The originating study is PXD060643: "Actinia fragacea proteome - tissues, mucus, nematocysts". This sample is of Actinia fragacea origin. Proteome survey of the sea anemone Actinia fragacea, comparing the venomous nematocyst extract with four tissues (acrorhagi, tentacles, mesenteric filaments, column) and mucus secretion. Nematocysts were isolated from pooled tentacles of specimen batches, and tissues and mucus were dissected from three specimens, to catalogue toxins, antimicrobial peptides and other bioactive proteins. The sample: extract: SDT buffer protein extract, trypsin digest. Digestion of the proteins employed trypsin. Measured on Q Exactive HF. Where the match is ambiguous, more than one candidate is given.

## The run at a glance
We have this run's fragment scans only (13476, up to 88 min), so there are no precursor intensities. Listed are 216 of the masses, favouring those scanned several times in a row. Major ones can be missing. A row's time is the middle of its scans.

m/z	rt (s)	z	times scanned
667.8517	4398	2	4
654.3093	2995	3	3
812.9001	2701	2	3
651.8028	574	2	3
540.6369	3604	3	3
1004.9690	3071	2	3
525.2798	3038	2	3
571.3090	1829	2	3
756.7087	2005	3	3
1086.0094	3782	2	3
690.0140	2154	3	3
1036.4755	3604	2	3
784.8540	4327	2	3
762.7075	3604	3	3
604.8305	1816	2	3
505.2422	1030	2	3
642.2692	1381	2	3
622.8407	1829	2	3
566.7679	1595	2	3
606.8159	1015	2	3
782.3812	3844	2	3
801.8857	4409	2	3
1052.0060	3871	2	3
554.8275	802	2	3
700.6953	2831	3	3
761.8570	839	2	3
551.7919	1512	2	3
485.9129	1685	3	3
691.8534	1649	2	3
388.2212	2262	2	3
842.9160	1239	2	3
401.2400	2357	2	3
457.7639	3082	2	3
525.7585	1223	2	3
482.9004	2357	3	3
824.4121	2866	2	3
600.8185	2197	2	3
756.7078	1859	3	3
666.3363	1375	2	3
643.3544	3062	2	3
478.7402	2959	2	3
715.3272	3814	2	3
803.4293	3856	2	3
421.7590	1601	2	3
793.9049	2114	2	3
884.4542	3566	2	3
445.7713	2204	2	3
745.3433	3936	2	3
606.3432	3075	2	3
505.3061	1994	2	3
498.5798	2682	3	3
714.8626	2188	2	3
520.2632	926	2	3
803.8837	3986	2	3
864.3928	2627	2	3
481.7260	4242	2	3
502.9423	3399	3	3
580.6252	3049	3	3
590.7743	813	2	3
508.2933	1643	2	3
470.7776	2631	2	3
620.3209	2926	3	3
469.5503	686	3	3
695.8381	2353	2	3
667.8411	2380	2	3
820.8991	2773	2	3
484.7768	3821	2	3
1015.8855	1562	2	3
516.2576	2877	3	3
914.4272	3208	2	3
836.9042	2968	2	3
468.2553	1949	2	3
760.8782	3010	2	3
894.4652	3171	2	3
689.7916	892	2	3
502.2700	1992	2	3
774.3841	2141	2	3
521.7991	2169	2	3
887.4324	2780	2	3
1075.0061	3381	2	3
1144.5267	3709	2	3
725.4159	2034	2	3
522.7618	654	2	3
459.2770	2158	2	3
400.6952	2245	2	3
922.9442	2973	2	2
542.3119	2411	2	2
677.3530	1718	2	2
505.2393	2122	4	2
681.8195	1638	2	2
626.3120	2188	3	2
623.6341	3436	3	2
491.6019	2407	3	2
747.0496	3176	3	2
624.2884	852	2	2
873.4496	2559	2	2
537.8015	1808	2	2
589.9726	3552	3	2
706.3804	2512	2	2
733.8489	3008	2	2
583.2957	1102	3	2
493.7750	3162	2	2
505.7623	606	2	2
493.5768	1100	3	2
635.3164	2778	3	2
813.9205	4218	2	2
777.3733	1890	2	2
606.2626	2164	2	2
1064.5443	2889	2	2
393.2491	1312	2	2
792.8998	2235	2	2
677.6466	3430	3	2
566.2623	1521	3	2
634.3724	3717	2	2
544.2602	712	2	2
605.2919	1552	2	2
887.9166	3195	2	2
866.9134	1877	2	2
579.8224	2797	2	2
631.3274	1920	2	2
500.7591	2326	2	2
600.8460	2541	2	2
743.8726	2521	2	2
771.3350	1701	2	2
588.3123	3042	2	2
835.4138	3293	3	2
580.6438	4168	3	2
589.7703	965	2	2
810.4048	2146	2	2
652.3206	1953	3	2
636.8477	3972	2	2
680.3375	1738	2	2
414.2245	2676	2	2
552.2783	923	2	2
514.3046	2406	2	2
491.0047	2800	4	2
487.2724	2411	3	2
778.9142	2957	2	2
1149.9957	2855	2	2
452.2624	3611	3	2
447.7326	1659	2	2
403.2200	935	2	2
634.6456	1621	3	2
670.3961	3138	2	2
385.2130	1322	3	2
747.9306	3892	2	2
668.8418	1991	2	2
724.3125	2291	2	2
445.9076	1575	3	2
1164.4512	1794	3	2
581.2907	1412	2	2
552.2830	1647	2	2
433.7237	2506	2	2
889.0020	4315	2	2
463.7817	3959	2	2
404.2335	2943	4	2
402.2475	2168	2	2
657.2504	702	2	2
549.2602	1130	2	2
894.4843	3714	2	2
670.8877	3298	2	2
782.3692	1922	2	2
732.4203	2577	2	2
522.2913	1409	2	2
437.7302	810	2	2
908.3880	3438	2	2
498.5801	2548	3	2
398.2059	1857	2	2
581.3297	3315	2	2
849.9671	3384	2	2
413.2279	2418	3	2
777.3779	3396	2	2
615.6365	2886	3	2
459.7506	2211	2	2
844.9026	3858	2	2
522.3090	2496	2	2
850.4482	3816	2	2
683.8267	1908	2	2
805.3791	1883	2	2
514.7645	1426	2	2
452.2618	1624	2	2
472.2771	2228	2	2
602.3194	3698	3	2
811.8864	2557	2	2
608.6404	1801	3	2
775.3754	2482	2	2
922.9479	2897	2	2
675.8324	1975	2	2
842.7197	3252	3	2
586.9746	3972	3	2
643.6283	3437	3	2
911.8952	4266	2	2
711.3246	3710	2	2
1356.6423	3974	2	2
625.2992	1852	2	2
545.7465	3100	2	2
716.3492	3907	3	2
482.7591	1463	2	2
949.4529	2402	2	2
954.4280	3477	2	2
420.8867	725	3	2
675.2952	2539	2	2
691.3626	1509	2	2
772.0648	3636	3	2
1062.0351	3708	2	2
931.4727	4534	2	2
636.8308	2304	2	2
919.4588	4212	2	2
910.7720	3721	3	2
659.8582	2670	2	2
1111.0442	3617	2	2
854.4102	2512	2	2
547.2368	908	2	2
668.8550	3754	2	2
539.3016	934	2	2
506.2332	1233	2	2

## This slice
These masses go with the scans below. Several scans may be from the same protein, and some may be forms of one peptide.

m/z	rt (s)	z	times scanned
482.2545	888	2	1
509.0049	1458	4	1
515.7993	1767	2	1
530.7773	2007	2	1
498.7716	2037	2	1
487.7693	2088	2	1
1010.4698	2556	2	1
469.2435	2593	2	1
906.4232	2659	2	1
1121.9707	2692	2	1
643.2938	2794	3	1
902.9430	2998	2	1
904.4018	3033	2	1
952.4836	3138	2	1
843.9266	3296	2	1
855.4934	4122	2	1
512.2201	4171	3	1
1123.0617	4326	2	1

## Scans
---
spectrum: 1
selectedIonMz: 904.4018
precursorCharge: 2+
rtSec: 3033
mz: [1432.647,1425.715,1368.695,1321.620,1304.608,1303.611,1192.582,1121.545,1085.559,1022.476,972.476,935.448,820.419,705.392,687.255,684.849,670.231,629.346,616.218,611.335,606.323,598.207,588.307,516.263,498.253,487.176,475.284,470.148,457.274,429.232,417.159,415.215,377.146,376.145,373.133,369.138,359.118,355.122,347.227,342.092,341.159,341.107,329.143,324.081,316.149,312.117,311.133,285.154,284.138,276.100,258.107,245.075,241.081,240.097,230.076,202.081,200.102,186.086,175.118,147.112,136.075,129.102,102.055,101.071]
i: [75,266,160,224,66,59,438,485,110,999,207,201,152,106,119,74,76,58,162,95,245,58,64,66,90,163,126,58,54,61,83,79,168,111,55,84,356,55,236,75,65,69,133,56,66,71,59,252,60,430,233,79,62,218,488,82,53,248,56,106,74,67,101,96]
Fragment assignments: 147.11 -> y1 +K | 347.23 -> y3 +SL | 475.28 -> y4 +Q | 606.32 -> y5 +M | 705.39 -> y6 +V | 820.42 -> y7 +D | 935.45 -> y8 +D | 1022.48 -> y9 +S | 1121.55 -> y10 +V | 1192.58 -> y11 +A | 1321.62 -> y12 +E | 230.08 -> b2 +ND | 359.12 -> b3 +E | 487.18 -> b4 +Q | 616.22 -> b5 +E | 687.26 -> b6 +A | 129.10 -> y1-H2O | 457.27 -> y4-H2O | 1303.61 -> y12-H2O | 1304.61 -> y12-NH3 | 1432.65 -> y13-NH3 | 341.11 -> b3-H2O | 342.09 -> b3-NH3 | 470.15 -> b4-NH3 | 598.21 -> b5-H2O | 670.23 -> b6-NH3 | 202.08 -> a2 | 240.10 -> internal EQ-H2O | 245.08 -> internal DE | 258.11 -> internal EQ | 311.13 -> internal QEA-H2O | 329.14 -> internal QEA | 355.12 -> internal DEQ-H2O | 373.13 -> internal DEQ | 417.16 -> internal VSDD | 101.07 -> immonium Q | 102.06 -> immonium E
Peptide call: NDEQEAVSDDVMQSLK
Certainty: 99%
Another precursor seems to contribute: ANVVGPWIQQQGENLR/2 at m/z 904.97, with 175.12 -> y1 | 186.09 -> b2 | 285.15 -> b3 | 588.31 -> y5 | 972.48 -> y8 | 1085.56 -> y9 | 1368.70 -> y11 | 1425.72 -> y12

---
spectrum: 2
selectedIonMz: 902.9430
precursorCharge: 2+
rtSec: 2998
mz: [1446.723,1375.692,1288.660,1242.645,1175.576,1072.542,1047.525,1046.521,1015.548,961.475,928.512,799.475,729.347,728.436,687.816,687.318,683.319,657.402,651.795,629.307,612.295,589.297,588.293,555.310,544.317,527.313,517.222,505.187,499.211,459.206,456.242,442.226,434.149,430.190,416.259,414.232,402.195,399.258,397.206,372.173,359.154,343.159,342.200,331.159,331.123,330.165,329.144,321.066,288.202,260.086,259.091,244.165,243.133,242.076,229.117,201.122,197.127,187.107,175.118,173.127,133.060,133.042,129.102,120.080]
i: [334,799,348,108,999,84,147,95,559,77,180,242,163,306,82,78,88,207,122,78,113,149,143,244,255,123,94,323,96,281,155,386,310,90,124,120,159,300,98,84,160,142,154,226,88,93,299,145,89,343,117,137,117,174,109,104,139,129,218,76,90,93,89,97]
Fragment assignments: 175.12 -> y1 +R | 288.20 -> y2 +I | 416.26 -> y3 +Q | 544.32 -> y4 +Q | 657.40 -> y5 +L | 728.44 -> y6 +A | 799.48 -> y7 +A | 928.51 -> y8 +E | 1015.55 -> y9 +S | 1175.58 -> y10 +C[Carbamidomethyl] | 588.29 -> y10++ | 1288.66 -> y11 +L | 1375.69 -> y12 +S | 1446.72 -> y13 +A | 260.09 -> b3 +GSD | 359.15 -> b4 +V | 430.19 -> b5 +A | 517.22 -> b6 +S | 242.08 -> b3-H2O | 499.21 -> b6-H2O | 612.30 -> b7-H2O | 331.16 -> a4 | 402.20 -> a5 | 173.13 -> internal SL-CO | 201.12 -> internal SL | 133.04 -> immonium C(cam)
Peptide call: GSDVASLC[Carbamidomethyl]SEAALQQIR
Certainty: 99%

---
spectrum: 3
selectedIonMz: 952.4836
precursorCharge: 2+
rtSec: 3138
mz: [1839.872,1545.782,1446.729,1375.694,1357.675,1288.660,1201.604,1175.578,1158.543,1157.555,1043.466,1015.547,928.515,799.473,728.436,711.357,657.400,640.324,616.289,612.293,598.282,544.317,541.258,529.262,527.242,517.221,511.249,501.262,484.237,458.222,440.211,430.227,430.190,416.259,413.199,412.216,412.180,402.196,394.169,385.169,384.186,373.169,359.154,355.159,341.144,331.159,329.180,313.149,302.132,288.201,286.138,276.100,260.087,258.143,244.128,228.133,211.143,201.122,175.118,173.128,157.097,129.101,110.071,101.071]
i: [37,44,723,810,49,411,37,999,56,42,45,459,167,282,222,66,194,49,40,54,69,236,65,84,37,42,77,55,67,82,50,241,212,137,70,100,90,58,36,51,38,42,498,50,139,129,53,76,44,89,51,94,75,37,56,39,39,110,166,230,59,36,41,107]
Against scan 2, the neutral mass is about 99.08 Da heavier. Recurring here: that scan's y6, y7, y8, y9, y10, y11, y12 and y13. Moved by the same mass: scan 2's b5 to 529.26 (b6 here), b6 to 616.29 (b7 here).
Fragment assignments: 175.12 -> y1 +R | 288.20 -> y2 +I | 416.26 -> y3 +Q | 544.32 -> y4 +Q | 657.40 -> y5 +L | 728.44 -> y6 +A | 799.47 -> y7 +A | 928.52 -> y8 +E | 1015.55 -> y9 +S | 1175.58 -> y10 +C[Carbamidomethyl] | 1288.66 -> y11 +L | 1375.69 -> y12 +S | 1446.73 -> y13 +A | 157.10 -> b2 +VG | 244.13 -> b3 +S | 359.15 -> b4 +D | 458.22 -> b5 +V | 529.26 -> b6 +A | 616.29 -> b7 +S | 1158.54 -> y10-NH3 | 1357.68 -> y12-H2O | 341.14 -> b4-H2O | 440.21 -> b5-H2O | 511.25 -> b6-H2O | 598.28 -> b7-H2O | 711.36 -> b8-H2O | 129.10 -> a2 | 331.16 -> a4 | 430.23 -> a5 | 501.26 -> a6 | 173.13 -> internal SL-CO | 201.12 -> internal SL | 258.14 -> internal VAS | 260.09 -> internal GSD | 286.14 -> internal DVA | 302.13 -> internal SDV | 373.17 -> internal SDVA | 101.07 -> immonium Q
Peptide call: VGSDVASLC[Carbamidomethyl]SEAALQQIR
Certainty: 99%

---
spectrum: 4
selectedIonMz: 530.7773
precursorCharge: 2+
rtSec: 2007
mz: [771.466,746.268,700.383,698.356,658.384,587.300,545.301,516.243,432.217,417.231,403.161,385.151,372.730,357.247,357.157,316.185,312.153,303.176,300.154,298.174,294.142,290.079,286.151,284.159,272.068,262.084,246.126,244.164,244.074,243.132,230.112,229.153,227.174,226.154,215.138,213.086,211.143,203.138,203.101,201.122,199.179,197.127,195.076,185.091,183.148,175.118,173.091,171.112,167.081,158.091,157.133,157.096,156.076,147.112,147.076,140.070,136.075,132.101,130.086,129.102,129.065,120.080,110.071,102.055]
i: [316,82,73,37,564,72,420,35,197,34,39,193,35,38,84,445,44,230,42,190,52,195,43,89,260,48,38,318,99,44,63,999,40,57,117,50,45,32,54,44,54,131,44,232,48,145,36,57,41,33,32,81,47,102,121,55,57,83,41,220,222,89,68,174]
Fragment assignments: 175.12 -> y1 +R | 303.18 -> y2 +Q | 432.22 -> y3 +E | 545.30 -> y4 +L | 658.38 -> y5 +L | 771.47 -> y6 +I | 290.08 -> b2 +EC[Carbamidomethyl] | 403.16 -> b3 +I | 516.24 -> b4 +L | 158.09 -> y1-NH3 | 286.15 -> y2-NH3 | 272.07 -> b2-H2O | 385.15 -> b3-H2O | 102.06 -> a1 | 262.08 -> a2
Peptide call: EC[Carbamidomethyl]ILLEQR
Certainty: 99%

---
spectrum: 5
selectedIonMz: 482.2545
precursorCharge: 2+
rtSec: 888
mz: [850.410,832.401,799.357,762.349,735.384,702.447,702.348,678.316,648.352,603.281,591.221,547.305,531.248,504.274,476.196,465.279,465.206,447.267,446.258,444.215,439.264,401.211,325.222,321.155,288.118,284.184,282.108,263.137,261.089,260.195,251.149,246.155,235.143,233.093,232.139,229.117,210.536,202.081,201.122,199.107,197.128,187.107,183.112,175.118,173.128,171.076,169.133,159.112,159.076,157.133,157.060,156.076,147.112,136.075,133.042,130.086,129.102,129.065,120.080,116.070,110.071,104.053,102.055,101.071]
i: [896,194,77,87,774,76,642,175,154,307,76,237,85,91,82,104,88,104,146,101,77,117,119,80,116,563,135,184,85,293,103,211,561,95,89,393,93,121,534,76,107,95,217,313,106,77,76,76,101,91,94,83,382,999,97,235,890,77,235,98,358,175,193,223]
Fragment assignments: 147.11 -> y1 +K | 260.20 -> y2 +I | 446.26 -> y4 +GE | 547.31 -> y5 +T | 648.35 -> y6 +T | 735.38 -> y7 +S | 850.41 -> y8 +D | 229.12 -> b2 +ID | 129.10 -> y1-H2O | 130.09 -> y1-NH3 | 832.40 -> y8-H2O | 201.12 -> a2 | 288.12 -> internal TGE | 102.06 -> immonium E
Peptide call: IDSTTGEIK
Certainty: 99%

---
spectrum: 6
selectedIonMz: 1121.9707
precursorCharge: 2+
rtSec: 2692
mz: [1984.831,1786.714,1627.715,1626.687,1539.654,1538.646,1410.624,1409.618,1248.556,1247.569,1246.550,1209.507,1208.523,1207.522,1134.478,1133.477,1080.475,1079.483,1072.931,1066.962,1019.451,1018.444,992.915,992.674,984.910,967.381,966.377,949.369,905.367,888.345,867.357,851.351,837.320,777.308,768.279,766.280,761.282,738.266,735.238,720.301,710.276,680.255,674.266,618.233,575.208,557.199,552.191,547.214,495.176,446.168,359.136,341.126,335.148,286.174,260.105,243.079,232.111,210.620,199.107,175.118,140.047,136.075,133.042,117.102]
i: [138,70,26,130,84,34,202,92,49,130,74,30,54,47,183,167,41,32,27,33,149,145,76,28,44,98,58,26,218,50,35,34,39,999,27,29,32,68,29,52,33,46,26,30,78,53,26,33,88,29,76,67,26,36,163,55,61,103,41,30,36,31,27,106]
Fragment assignments: 175.12 -> y1 +R | 335.15 -> y2 +C[Carbamidomethyl] | 495.18 -> y3 +C[Carbamidomethyl] | 680.26 -> y5 +GQ | 777.31 -> y6 +P | 905.37 -> y7 +Q | 1018.44 -> y8 +L | 1133.48 -> y9 +D | 1246.55 -> y10 +L | 1409.62 -> y11 +Y | 1538.65 -> y12 +E | 260.11 -> b2 +VC[Carbamidomethyl] | 618.23 -> b5 +PTC[Carbamidomethyl] | 888.35 -> y7-NH3 | 232.11 -> a2 | 199.11 -> internal PT | 341.13 -> internal C[Carbamidomethyl]PT-H2O | 359.14 -> internal C[Carbamidomethyl]PT | 446.17 -> internal PTC[Carbamidomethyl]S | 575.21 -> internal PTC[Carbamidomethyl]SE | 133.04 -> immonium C(cam) | 136.08 -> immonium Y | 1019.45 -> y8 isotope | 1134.48 -> y9 isotope
Peptide call: VC[Carbamidomethyl]PTC[Carbamidomethyl]SEYLDLQPGQC[Carbamidomethyl]C[Carbamidomethyl]R
Certainty: 99%

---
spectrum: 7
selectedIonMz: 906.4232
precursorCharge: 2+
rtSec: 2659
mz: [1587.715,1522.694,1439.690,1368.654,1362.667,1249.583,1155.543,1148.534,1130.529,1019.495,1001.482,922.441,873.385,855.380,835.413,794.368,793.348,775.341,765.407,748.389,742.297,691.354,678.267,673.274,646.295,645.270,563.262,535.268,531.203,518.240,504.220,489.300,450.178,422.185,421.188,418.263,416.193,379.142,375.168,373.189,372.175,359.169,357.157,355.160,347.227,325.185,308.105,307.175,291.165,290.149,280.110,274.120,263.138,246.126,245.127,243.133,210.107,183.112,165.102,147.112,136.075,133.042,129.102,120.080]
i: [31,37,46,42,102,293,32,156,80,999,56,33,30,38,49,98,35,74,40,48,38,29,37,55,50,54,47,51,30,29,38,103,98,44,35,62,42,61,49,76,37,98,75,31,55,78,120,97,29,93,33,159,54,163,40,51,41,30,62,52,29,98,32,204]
Fragment assignments: 147.11 -> y1 +K | 347.23 -> y3 +SI | 418.26 -> y4 +A | 489.30 -> y5 +A | 691.35 -> y7 +SD | 835.41 -> y9 +SG | 922.44 -> y10 +S | 1019.50 -> y11 +P | 1148.53 -> y12 +E | 1249.58 -> y13 +T | 1362.67 -> y14 +L | 1522.69 -> y15 +C[Carbamidomethyl] | 290.15 -> b3 +AAF | 450.18 -> b4 +C[Carbamidomethyl] | 563.26 -> b5 +L | 793.35 -> b7 +TE | 129.10 -> y1-H2O | 1001.48 -> y11-H2O | 1130.53 -> y12-H2O | 646.30 -> b6-H2O | 775.34 -> b7-H2O | 422.19 -> a4 | 535.27 -> a5 | 246.13 -> internal C[Carbamidomethyl]L-CO | 274.12 -> internal C[Carbamidomethyl]L | 280.11 -> internal FC[Carbamidomethyl]-CO | 308.11 -> internal FC[Carbamidomethyl] | 357.16 -> internal C[Carbamidomethyl]LT-H2O | 375.17 -> internal C[Carbamidomethyl]LT | 379.14 -> internal AFC[Carbamidomethyl] | 421.19 -> internal FC[Carbamidomethyl]L | 531.20 -> internal PSSGSD | 120.08 -> immonium F | 133.04 -> immonium C(cam)
Peptide call: AAFC[Carbamidomethyl]LTEPSSGSDAASIK
Certainty: 99%

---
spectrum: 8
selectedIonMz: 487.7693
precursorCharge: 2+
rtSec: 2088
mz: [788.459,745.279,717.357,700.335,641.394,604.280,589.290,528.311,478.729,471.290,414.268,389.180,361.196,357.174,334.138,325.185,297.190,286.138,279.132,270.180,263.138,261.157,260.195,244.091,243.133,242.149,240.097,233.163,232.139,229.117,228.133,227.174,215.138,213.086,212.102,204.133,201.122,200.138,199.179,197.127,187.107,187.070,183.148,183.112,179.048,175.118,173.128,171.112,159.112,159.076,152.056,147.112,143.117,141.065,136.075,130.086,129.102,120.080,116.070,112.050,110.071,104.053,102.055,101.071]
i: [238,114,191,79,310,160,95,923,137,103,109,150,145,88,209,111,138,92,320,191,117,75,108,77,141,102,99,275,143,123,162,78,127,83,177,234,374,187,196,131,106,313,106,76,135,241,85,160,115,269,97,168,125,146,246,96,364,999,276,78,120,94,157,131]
Fragment assignments: 147.11 -> y1 +K | 204.13 -> y2 +G | 414.27 -> y4 +PI | 471.29 -> y5 +G | 528.31 -> y6 +G | 641.39 -> y7 +I | 788.46 -> y8 +F | 187.07 -> b2 +GE | 334.14 -> b3 +F | 129.10 -> y1-H2O | 130.09 -> y1-NH3 | 187.11 -> y2-NH3 | 159.08 -> a2 | 212.10 -> internal GGP | 228.13 -> internal IGG | 325.19 -> internal IGGP | 102.06 -> immonium E | 120.08 -> immonium F
Peptide call: GEFIGGPIGK
Certainty: 99%

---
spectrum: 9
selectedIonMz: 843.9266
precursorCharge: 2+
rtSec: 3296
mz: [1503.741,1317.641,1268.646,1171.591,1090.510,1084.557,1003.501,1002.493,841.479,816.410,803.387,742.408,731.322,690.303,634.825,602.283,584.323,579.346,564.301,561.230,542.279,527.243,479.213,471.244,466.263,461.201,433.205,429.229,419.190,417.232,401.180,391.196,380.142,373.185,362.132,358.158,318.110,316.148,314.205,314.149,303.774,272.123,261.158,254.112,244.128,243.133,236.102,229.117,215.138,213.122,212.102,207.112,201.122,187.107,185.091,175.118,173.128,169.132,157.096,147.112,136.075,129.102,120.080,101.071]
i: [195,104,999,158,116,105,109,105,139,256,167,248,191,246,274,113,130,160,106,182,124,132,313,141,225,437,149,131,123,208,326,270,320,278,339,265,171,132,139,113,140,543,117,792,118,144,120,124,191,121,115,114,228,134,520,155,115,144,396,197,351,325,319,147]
Fragment assignments: 147.11 -> y1 +K | 466.26 -> y4 +GYV | 579.35 -> y5 +I | 742.41 -> y6 +Y | 841.48 -> y7 +V | 1084.56 -> y9 +DQ | 1171.59 -> y10 +S | 1268.65 -> y11 +P | 634.83 -> y11++ | 185.09 -> b2 +SP | 272.12 -> b3 +S | 419.19 -> b4 +F | 129.10 -> y1-H2O | 254.11 -> b3-H2O | 401.18 -> b4-H2O | 157.10 -> a2 | 244.13 -> a3 | 391.20 -> a4 | 527.24 -> internal PSDQV | 690.30 -> internal PSDQVY | 101.07 -> immonium Q | 120.08 -> immonium F | 136.08 -> immonium Y
Peptide call: SPSFPSDQVYIGYVK
Certainty: 99%

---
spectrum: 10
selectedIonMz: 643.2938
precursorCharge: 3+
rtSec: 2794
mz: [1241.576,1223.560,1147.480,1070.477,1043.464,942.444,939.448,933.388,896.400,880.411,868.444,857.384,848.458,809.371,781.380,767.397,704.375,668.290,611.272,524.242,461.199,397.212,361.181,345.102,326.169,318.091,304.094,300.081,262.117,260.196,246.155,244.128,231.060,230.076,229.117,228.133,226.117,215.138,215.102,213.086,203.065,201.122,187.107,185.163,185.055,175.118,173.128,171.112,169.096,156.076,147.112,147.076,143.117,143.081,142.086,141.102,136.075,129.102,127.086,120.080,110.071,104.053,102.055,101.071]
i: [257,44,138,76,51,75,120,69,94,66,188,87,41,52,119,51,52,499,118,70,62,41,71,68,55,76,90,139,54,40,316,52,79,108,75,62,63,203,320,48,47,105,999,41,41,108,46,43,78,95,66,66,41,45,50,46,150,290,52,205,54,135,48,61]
Fragment assignments: 175.12 -> y1 +R | 246.16 -> y2 +A | 361.18 -> y3 +D | 524.24 -> y4 +Y | 611.27 -> y5 +S | 668.29 -> y6 +G | 781.38 -> y7 +L | 896.40 -> y8 +D | 1043.46 -> y9 +F | 1241.58 -> y11 +PT | 857.38 -> y15++ | 215.10 -> b2 +DV | 1147.48 -> b10 | 1223.56 -> y11-H2O | 187.11 -> a2 | 143.12 -> internal LG-CO | 171.11 -> internal LG | 201.12 -> internal DL-CO | 203.07 -> internal DD-CO | 229.12 -> internal DL | 230.08 -> internal ND | 231.06 -> internal DD | 244.13 -> internal DK | 345.10 -> internal NDD | 461.20 -> internal PTFD | 120.08 -> immonium F | 136.08 -> immonium Y
Peptide call: DVNDDKPTFDLGSYDAR
Certainty: 99%

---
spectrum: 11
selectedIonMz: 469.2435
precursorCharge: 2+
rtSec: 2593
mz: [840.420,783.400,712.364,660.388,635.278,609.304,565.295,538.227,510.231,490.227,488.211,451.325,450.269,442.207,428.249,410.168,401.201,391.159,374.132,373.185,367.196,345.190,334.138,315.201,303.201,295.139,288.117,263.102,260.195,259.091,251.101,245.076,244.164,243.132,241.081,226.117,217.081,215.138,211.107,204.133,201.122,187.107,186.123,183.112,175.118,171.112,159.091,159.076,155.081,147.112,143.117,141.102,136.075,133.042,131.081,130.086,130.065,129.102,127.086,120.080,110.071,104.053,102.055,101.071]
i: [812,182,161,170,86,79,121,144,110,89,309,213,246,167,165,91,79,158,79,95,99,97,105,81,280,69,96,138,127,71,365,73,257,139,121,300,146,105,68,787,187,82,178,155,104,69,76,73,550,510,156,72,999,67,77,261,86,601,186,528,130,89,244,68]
Fragment assignments: 147.11 -> y1 +K | 204.13 -> y2 +G | 303.20 -> y3 +V | 450.27 -> y4 +F | 565.30 -> y5 +D | 712.36 -> y6 +F | 783.40 -> y7 +A | 840.42 -> y8 +G | 155.08 -> b2 +PG | 226.12 -> b3 +A | 373.19 -> b4 +F | 488.21 -> b5 +D | 635.28 -> b6 +F | 129.10 -> y1-H2O | 130.09 -> y1-NH3 | 186.12 -> y2-H2O | 187.11 -> y2-NH3 | 127.09 -> a2 | 345.19 -> a4 | 263.10 -> internal FD | 334.14 -> internal AFD | 391.16 -> internal GAFD | 410.17 -> internal FDF | 120.08 -> immonium F
Peptide call: PGAFDFVGK
Certainty: 99%

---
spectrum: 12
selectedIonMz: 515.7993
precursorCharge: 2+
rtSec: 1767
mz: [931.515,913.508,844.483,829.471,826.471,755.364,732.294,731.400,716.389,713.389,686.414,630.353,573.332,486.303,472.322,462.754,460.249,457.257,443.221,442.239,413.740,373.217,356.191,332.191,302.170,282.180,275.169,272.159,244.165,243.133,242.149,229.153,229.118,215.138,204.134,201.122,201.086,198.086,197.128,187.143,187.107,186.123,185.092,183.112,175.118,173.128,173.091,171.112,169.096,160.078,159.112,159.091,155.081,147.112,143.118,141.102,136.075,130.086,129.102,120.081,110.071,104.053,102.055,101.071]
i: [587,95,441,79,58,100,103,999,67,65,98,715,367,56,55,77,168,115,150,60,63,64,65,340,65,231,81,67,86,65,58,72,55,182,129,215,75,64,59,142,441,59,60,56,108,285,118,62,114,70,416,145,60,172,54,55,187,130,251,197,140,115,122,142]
Fragment assignments: 147.11 -> y1 +K | 204.13 -> y2 +G | 275.17 -> y3 +A | 332.19 -> y4 +G | 460.25 -> y5 +Q | 573.33 -> y6 +L | 630.35 -> y7 +G | 731.40 -> y8 +T | 844.48 -> y9 +L | 931.52 -> y10 +S | 187.11 -> b2 +VS | 129.10 -> y1-H2O | 130.09 -> y1-NH3 | 186.12 -> y2-H2O | 443.22 -> y5-NH3 | 713.39 -> y8-H2O | 826.47 -> y9-H2O | 413.74 -> y9-H2O++ | 913.51 -> y10-H2O | 457.26 -> y10-H2O++ | 169.10 -> b2-H2O | 282.18 -> b3-H2O | 159.11 -> a2 | 143.12 -> internal GL-CO | 171.11 -> internal GL | 173.13 -> internal SL-CO | 183.11 -> internal SL-H2O | 187.14 -> internal LT-CO | 197.13 -> internal LT-H2O | 201.12 -> internal SL | 215.14 -> internal LT | 242.15 -> internal LQ | 272.16 -> internal LTG | 302.17 -> internal SLT | 356.19 -> internal GLQG | 101.07 -> immonium Q
Peptide call: VSLTGLQGAGK
Certainty: 99%

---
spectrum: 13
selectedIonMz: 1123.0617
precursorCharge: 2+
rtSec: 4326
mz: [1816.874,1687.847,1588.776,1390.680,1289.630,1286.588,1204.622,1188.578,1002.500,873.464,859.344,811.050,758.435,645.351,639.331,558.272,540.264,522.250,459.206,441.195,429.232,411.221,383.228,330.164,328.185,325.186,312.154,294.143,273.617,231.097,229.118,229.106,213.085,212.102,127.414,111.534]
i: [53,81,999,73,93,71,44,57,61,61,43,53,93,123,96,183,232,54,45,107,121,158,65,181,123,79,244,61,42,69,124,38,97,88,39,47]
Fragment assignments: 645.35 -> y7 | 758.44 -> y8 +I | 873.46 -> y9 +D | 1002.50 -> y10 +E | 1188.58 -> y11 +W | 1289.63 -> y12 +T | 1390.68 -> y13 +T | 1588.78 -> y15 +PT | 1687.85 -> y16 +V | 1816.87 -> y17 +E | 231.10 -> b2 +ET | 330.16 -> b3 +V | 429.23 -> b4 +V | 558.27 -> b5 +E | 213.09 -> b2-H2O | 312.15 -> b3-H2O | 411.22 -> b4-H2O | 540.26 -> b5-H2O | 639.33 -> b6-H2O | 229.12 -> internal VE | 328.19 -> internal VVE
Peptide call: ETVVEVPTTTWEDIGGLDGVK
Certainty: 99%

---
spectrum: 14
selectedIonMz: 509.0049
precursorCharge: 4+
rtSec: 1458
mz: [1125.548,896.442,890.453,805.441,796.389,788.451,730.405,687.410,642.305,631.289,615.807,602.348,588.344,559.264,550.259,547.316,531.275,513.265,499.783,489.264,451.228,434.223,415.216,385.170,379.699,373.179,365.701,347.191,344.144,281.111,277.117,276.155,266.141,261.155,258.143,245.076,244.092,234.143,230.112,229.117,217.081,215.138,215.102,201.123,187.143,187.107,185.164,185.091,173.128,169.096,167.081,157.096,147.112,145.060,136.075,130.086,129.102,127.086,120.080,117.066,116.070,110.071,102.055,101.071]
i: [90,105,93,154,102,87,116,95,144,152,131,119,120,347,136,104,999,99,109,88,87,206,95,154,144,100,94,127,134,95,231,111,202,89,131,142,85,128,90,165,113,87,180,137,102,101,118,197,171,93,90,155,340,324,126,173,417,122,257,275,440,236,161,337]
Fragment assignments: 147.11 -> y1 +K | 276.16 -> y2 +E | 347.19 -> y3 +A | 434.22 -> y4 +S | 531.28 -> y5 +P | 266.14 -> y5++ | 451.23 -> y8++ +ELQ | 1125.55 -> y10 +HS | 796.39 -> y14++ | 896.44 -> y16++ +SI | 145.06 -> b2 +SG | 631.29 -> b12++ | 129.10 -> y1-H2O | 130.09 -> y1-NH3 | 258.14 -> y2-H2O | 513.27 -> y5-H2O | 642.31 -> y6-NH3 | 117.07 -> a2 | 385.17 -> internal PSAE | 101.07 -> immonium Q | 102.06 -> immonium E | 110.07 -> immonium H
Peptide call: SGPSITEHVHSELQPSAEK
Certainty: 99%

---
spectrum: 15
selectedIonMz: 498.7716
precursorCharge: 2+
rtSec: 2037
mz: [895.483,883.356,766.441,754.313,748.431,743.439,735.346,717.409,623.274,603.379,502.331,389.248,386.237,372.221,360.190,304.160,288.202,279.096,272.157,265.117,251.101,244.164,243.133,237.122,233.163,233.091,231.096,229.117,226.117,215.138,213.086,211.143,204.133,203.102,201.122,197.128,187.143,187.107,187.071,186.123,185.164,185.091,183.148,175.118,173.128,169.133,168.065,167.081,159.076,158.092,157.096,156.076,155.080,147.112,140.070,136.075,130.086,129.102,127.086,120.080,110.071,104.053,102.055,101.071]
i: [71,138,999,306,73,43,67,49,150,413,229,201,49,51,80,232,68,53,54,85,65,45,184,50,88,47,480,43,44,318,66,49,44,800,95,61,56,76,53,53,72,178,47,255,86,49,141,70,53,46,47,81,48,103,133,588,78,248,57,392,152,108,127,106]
Fragment assignments: 175.12 -> y1 +R | 288.20 -> y2 +I | 389.25 -> y3 +T | 502.33 -> y4 +I | 603.38 -> y5 +T | 766.44 -> y6 +Y | 895.48 -> y7 +E | 231.10 -> b2 +TE | 158.09 -> y1-NH3 | 372.22 -> y3-NH3 | 748.43 -> y6-H2O | 213.09 -> b2-H2O | 203.10 -> a2 | 187.14 -> internal TI-CO | 197.13 -> internal TI-H2O | 215.14 -> internal TI | 237.12 -> internal YT-CO | 265.12 -> internal YT | 102.06 -> immonium E | 136.08 -> immonium Y
Peptide call: TEYTITIR
Certainty: 99%

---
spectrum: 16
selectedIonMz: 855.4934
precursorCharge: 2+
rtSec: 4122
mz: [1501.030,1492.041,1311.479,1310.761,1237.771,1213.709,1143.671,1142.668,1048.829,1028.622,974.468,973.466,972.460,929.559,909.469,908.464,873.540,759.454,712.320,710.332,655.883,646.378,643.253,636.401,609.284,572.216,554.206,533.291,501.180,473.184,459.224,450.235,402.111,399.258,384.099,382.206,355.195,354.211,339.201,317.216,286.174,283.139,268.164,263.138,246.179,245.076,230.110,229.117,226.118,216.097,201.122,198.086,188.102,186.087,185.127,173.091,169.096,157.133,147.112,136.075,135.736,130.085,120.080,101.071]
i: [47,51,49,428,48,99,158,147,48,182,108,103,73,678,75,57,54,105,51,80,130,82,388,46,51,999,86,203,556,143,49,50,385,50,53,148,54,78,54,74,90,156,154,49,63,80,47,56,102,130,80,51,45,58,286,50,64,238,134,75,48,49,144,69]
Fragment assignments: 147.11 -> y1 +K | 317.22 -> y3 +GI | 533.29 -> y5 +SE | 646.38 -> y6 +L | 759.45 -> y7 +L | 929.56 -> y9 +GL | 1028.62 -> y10 +V | 1142.67 -> y11 +N | 1213.71 -> y12 +A | 1310.76 -> y13 +P | 655.88 -> y13++ | 185.13 -> b2 +AL | 286.17 -> b3 +T | 130.09 -> y1-NH3 | 268.16 -> b3-H2O | 382.21 -> b4-H2O | 157.13 -> a2 | 283.14 -> internal NPA | 1143.67 -> y11 isotope
Peptide call: ALTNPANVGLLLSEGIK
Certainty: 99%

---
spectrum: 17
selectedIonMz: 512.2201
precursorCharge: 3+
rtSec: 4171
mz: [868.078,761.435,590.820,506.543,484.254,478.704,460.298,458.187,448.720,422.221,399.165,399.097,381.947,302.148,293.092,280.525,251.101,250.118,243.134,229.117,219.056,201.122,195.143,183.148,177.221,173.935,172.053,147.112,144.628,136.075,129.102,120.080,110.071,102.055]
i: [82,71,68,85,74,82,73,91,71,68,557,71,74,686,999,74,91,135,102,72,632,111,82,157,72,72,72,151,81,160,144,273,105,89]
Fragment assignments: no assignments
Peptide call: unidentified

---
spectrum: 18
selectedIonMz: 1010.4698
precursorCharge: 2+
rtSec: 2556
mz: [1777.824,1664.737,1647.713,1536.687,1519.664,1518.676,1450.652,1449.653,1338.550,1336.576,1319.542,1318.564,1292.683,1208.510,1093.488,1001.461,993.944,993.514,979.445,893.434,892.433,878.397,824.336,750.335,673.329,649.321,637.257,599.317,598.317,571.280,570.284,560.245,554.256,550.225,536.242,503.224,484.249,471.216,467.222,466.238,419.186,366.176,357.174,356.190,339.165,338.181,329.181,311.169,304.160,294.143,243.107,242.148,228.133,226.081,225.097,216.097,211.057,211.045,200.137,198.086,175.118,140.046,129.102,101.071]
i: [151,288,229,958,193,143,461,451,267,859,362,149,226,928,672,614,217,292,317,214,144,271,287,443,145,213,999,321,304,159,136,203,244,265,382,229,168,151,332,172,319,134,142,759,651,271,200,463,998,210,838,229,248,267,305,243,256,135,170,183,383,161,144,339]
Fragment assignments: 175.12 -> y1 +R | 304.16 -> y2 +E | 419.19 -> y3 +D | 550.23 -> y4 +M | 637.26 -> y5 +S | 750.34 -> y6 +L | 878.40 -> y7 +Q | 979.45 -> y8 +T | 1093.49 -> y9 +N | 1208.51 -> y10 +D | 1336.58 -> y11 +Q | 1449.65 -> y12 +L | 1536.69 -> y13 +S | 1664.74 -> y14 +Q | 1777.82 -> y15 +L | 243.11 -> b2 +QN | 356.19 -> b3 +L | 484.25 -> b4 +Q | 571.28 -> b5 +S | 1318.56 -> y11-H2O | 1319.54 -> y11-NH3 | 1518.68 -> y13-H2O | 1519.66 -> y13-NH3 | 1647.71 -> y14-NH3 | 225.10 -> b2-H2O | 226.08 -> b2-NH3 | 338.18 -> b3-H2O | 339.17 -> b3-NH3 | 466.24 -> b4-H2O | 467.22 -> b4-NH3 | 554.26 -> b5-NH3 | 101.07 -> a1 | 1001.46 -> prec-H2O++ | 198.09 -> internal QS-H2O | 200.14 -> internal NL-CO | 216.10 -> internal QS | 228.13 -> internal NL | 242.15 -> internal LQ | 311.17 -> internal LQS-H2O | 329.18 -> internal LQS | 357.17 -> internal LQD | 471.22 -> internal LQDN | 1450.65 -> y12 isotope
Peptide call: QNLQSLQDNTQLSMDER
Certainty: 99%

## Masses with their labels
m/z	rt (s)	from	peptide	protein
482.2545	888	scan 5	IDSTTGEIK	Protocadherin-like protein (A0A6P8J133)
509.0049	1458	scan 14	SGPSITEHVHSELQPSAEK	Very long-chain specific acyl-CoA dehydrogenase, mitochondrial (A0A6P8HV19)
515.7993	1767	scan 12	VSLTGLQGAGK	Very long-chain specific acyl-CoA dehydrogenase, mitochondrial (A0A6P8HV19)
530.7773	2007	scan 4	EC[Carbamidomethyl]ILLEQR	Enoyl-CoA delta isomerase 2, mitochondrial-like (A0A6P8IT68)
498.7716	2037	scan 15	TEYTITIR	Protocadherin-like protein (A0A6P8J133)
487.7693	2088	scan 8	GEFIGGPIGK	Protocadherin-like protein (A0A6P8J133)
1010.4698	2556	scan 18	QNLQSLQDNTQLSMDER	Very long-chain specific acyl-CoA dehydrogenase, mitochondrial (A0A6P8HV19)
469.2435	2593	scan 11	PGAFDFVGK	Enoyl-CoA delta isomerase 2, mitochondrial-like (A0A6P8IT68)
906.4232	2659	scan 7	AAFC[Carbamidomethyl]LTEPSSGSDAASIK	Very long-chain specific acyl-CoA dehydrogenase, mitochondrial (A0A6P8HV19)
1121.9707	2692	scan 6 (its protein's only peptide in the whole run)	VC[Carbamidomethyl]PTC[Carbamidomethyl]SEYLDLQPGQC[Carbamidomethyl]C[Carbamidomethyl]R	Uncharacterized protein LOC116296511 (A0A6P8HYL2) (rests on one peptide)
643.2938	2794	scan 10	DVNDDKPTFDLGSYDAR	Protocadherin-like protein (A0A6P8J133)
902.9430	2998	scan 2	GSDVASLC[Carbamidomethyl]SEAALQQIR	vesicle-fusing ATPase (A0A6P8IMB3)
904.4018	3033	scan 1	NDEQEAVSDDVMQSLK	Very long-chain specific acyl-CoA dehydrogenase, mitochondrial (A0A6P8HV19)
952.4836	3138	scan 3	VGSDVASLC[Carbamidomethyl]SEAALQQIR	vesicle-fusing ATPase (A0A6P8IMB3)
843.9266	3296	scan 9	SPSFPSDQVYIGYVK	Protocadherin-like protein (A0A6P8J133)
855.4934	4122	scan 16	ALTNPANVGLLLSEGIK	Very long-chain specific acyl-CoA dehydrogenase, mitochondrial (A0A6P8HV19)
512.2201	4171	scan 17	unknown	-
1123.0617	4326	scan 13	ETVVEVPTTTWEDIGGLDGVK	vesicle-fusing ATPase (A0A6P8IMB3)

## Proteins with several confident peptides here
- Scans 1, 7, 12, 14, 16 and 18: 6 peptides of Very long-chain specific acyl-CoA dehydrogenase, mitochondrial (LOC116295518, A0A6P8HV19, Actinia tenebrosa). These scans cover residues 104-119, 194-211, 454-464, 472-488, 498-516 and 597-613 of its 635 residues.
- Scans 2, 3 and 13: 3 peptides of vesicle-fusing ATPase (LOC116302752, A0A6P8IMB3, Actinia tenebrosa). These scans cover residues 402-419 and 461-481 of its 806 residues.
- Scans 4 and 11: 2 peptides of Enoyl-CoA delta isomerase 2, mitochondrial-like (LOC116303967, A0A6P8IT68, Actinia tenebrosa). These scans cover residues 78-86 and 369-376 of its 395 residues.
- Scans 5, 8, 9, 10 and 15: 5 peptides of Protocadherin-like protein (LOC116305706, A0A6P8J133, Actinia tenebrosa). These scans cover residues 2181-2188, 2376-2384, 2532-2548, 2857-2871 and 3309-3318 of its 4473 residues.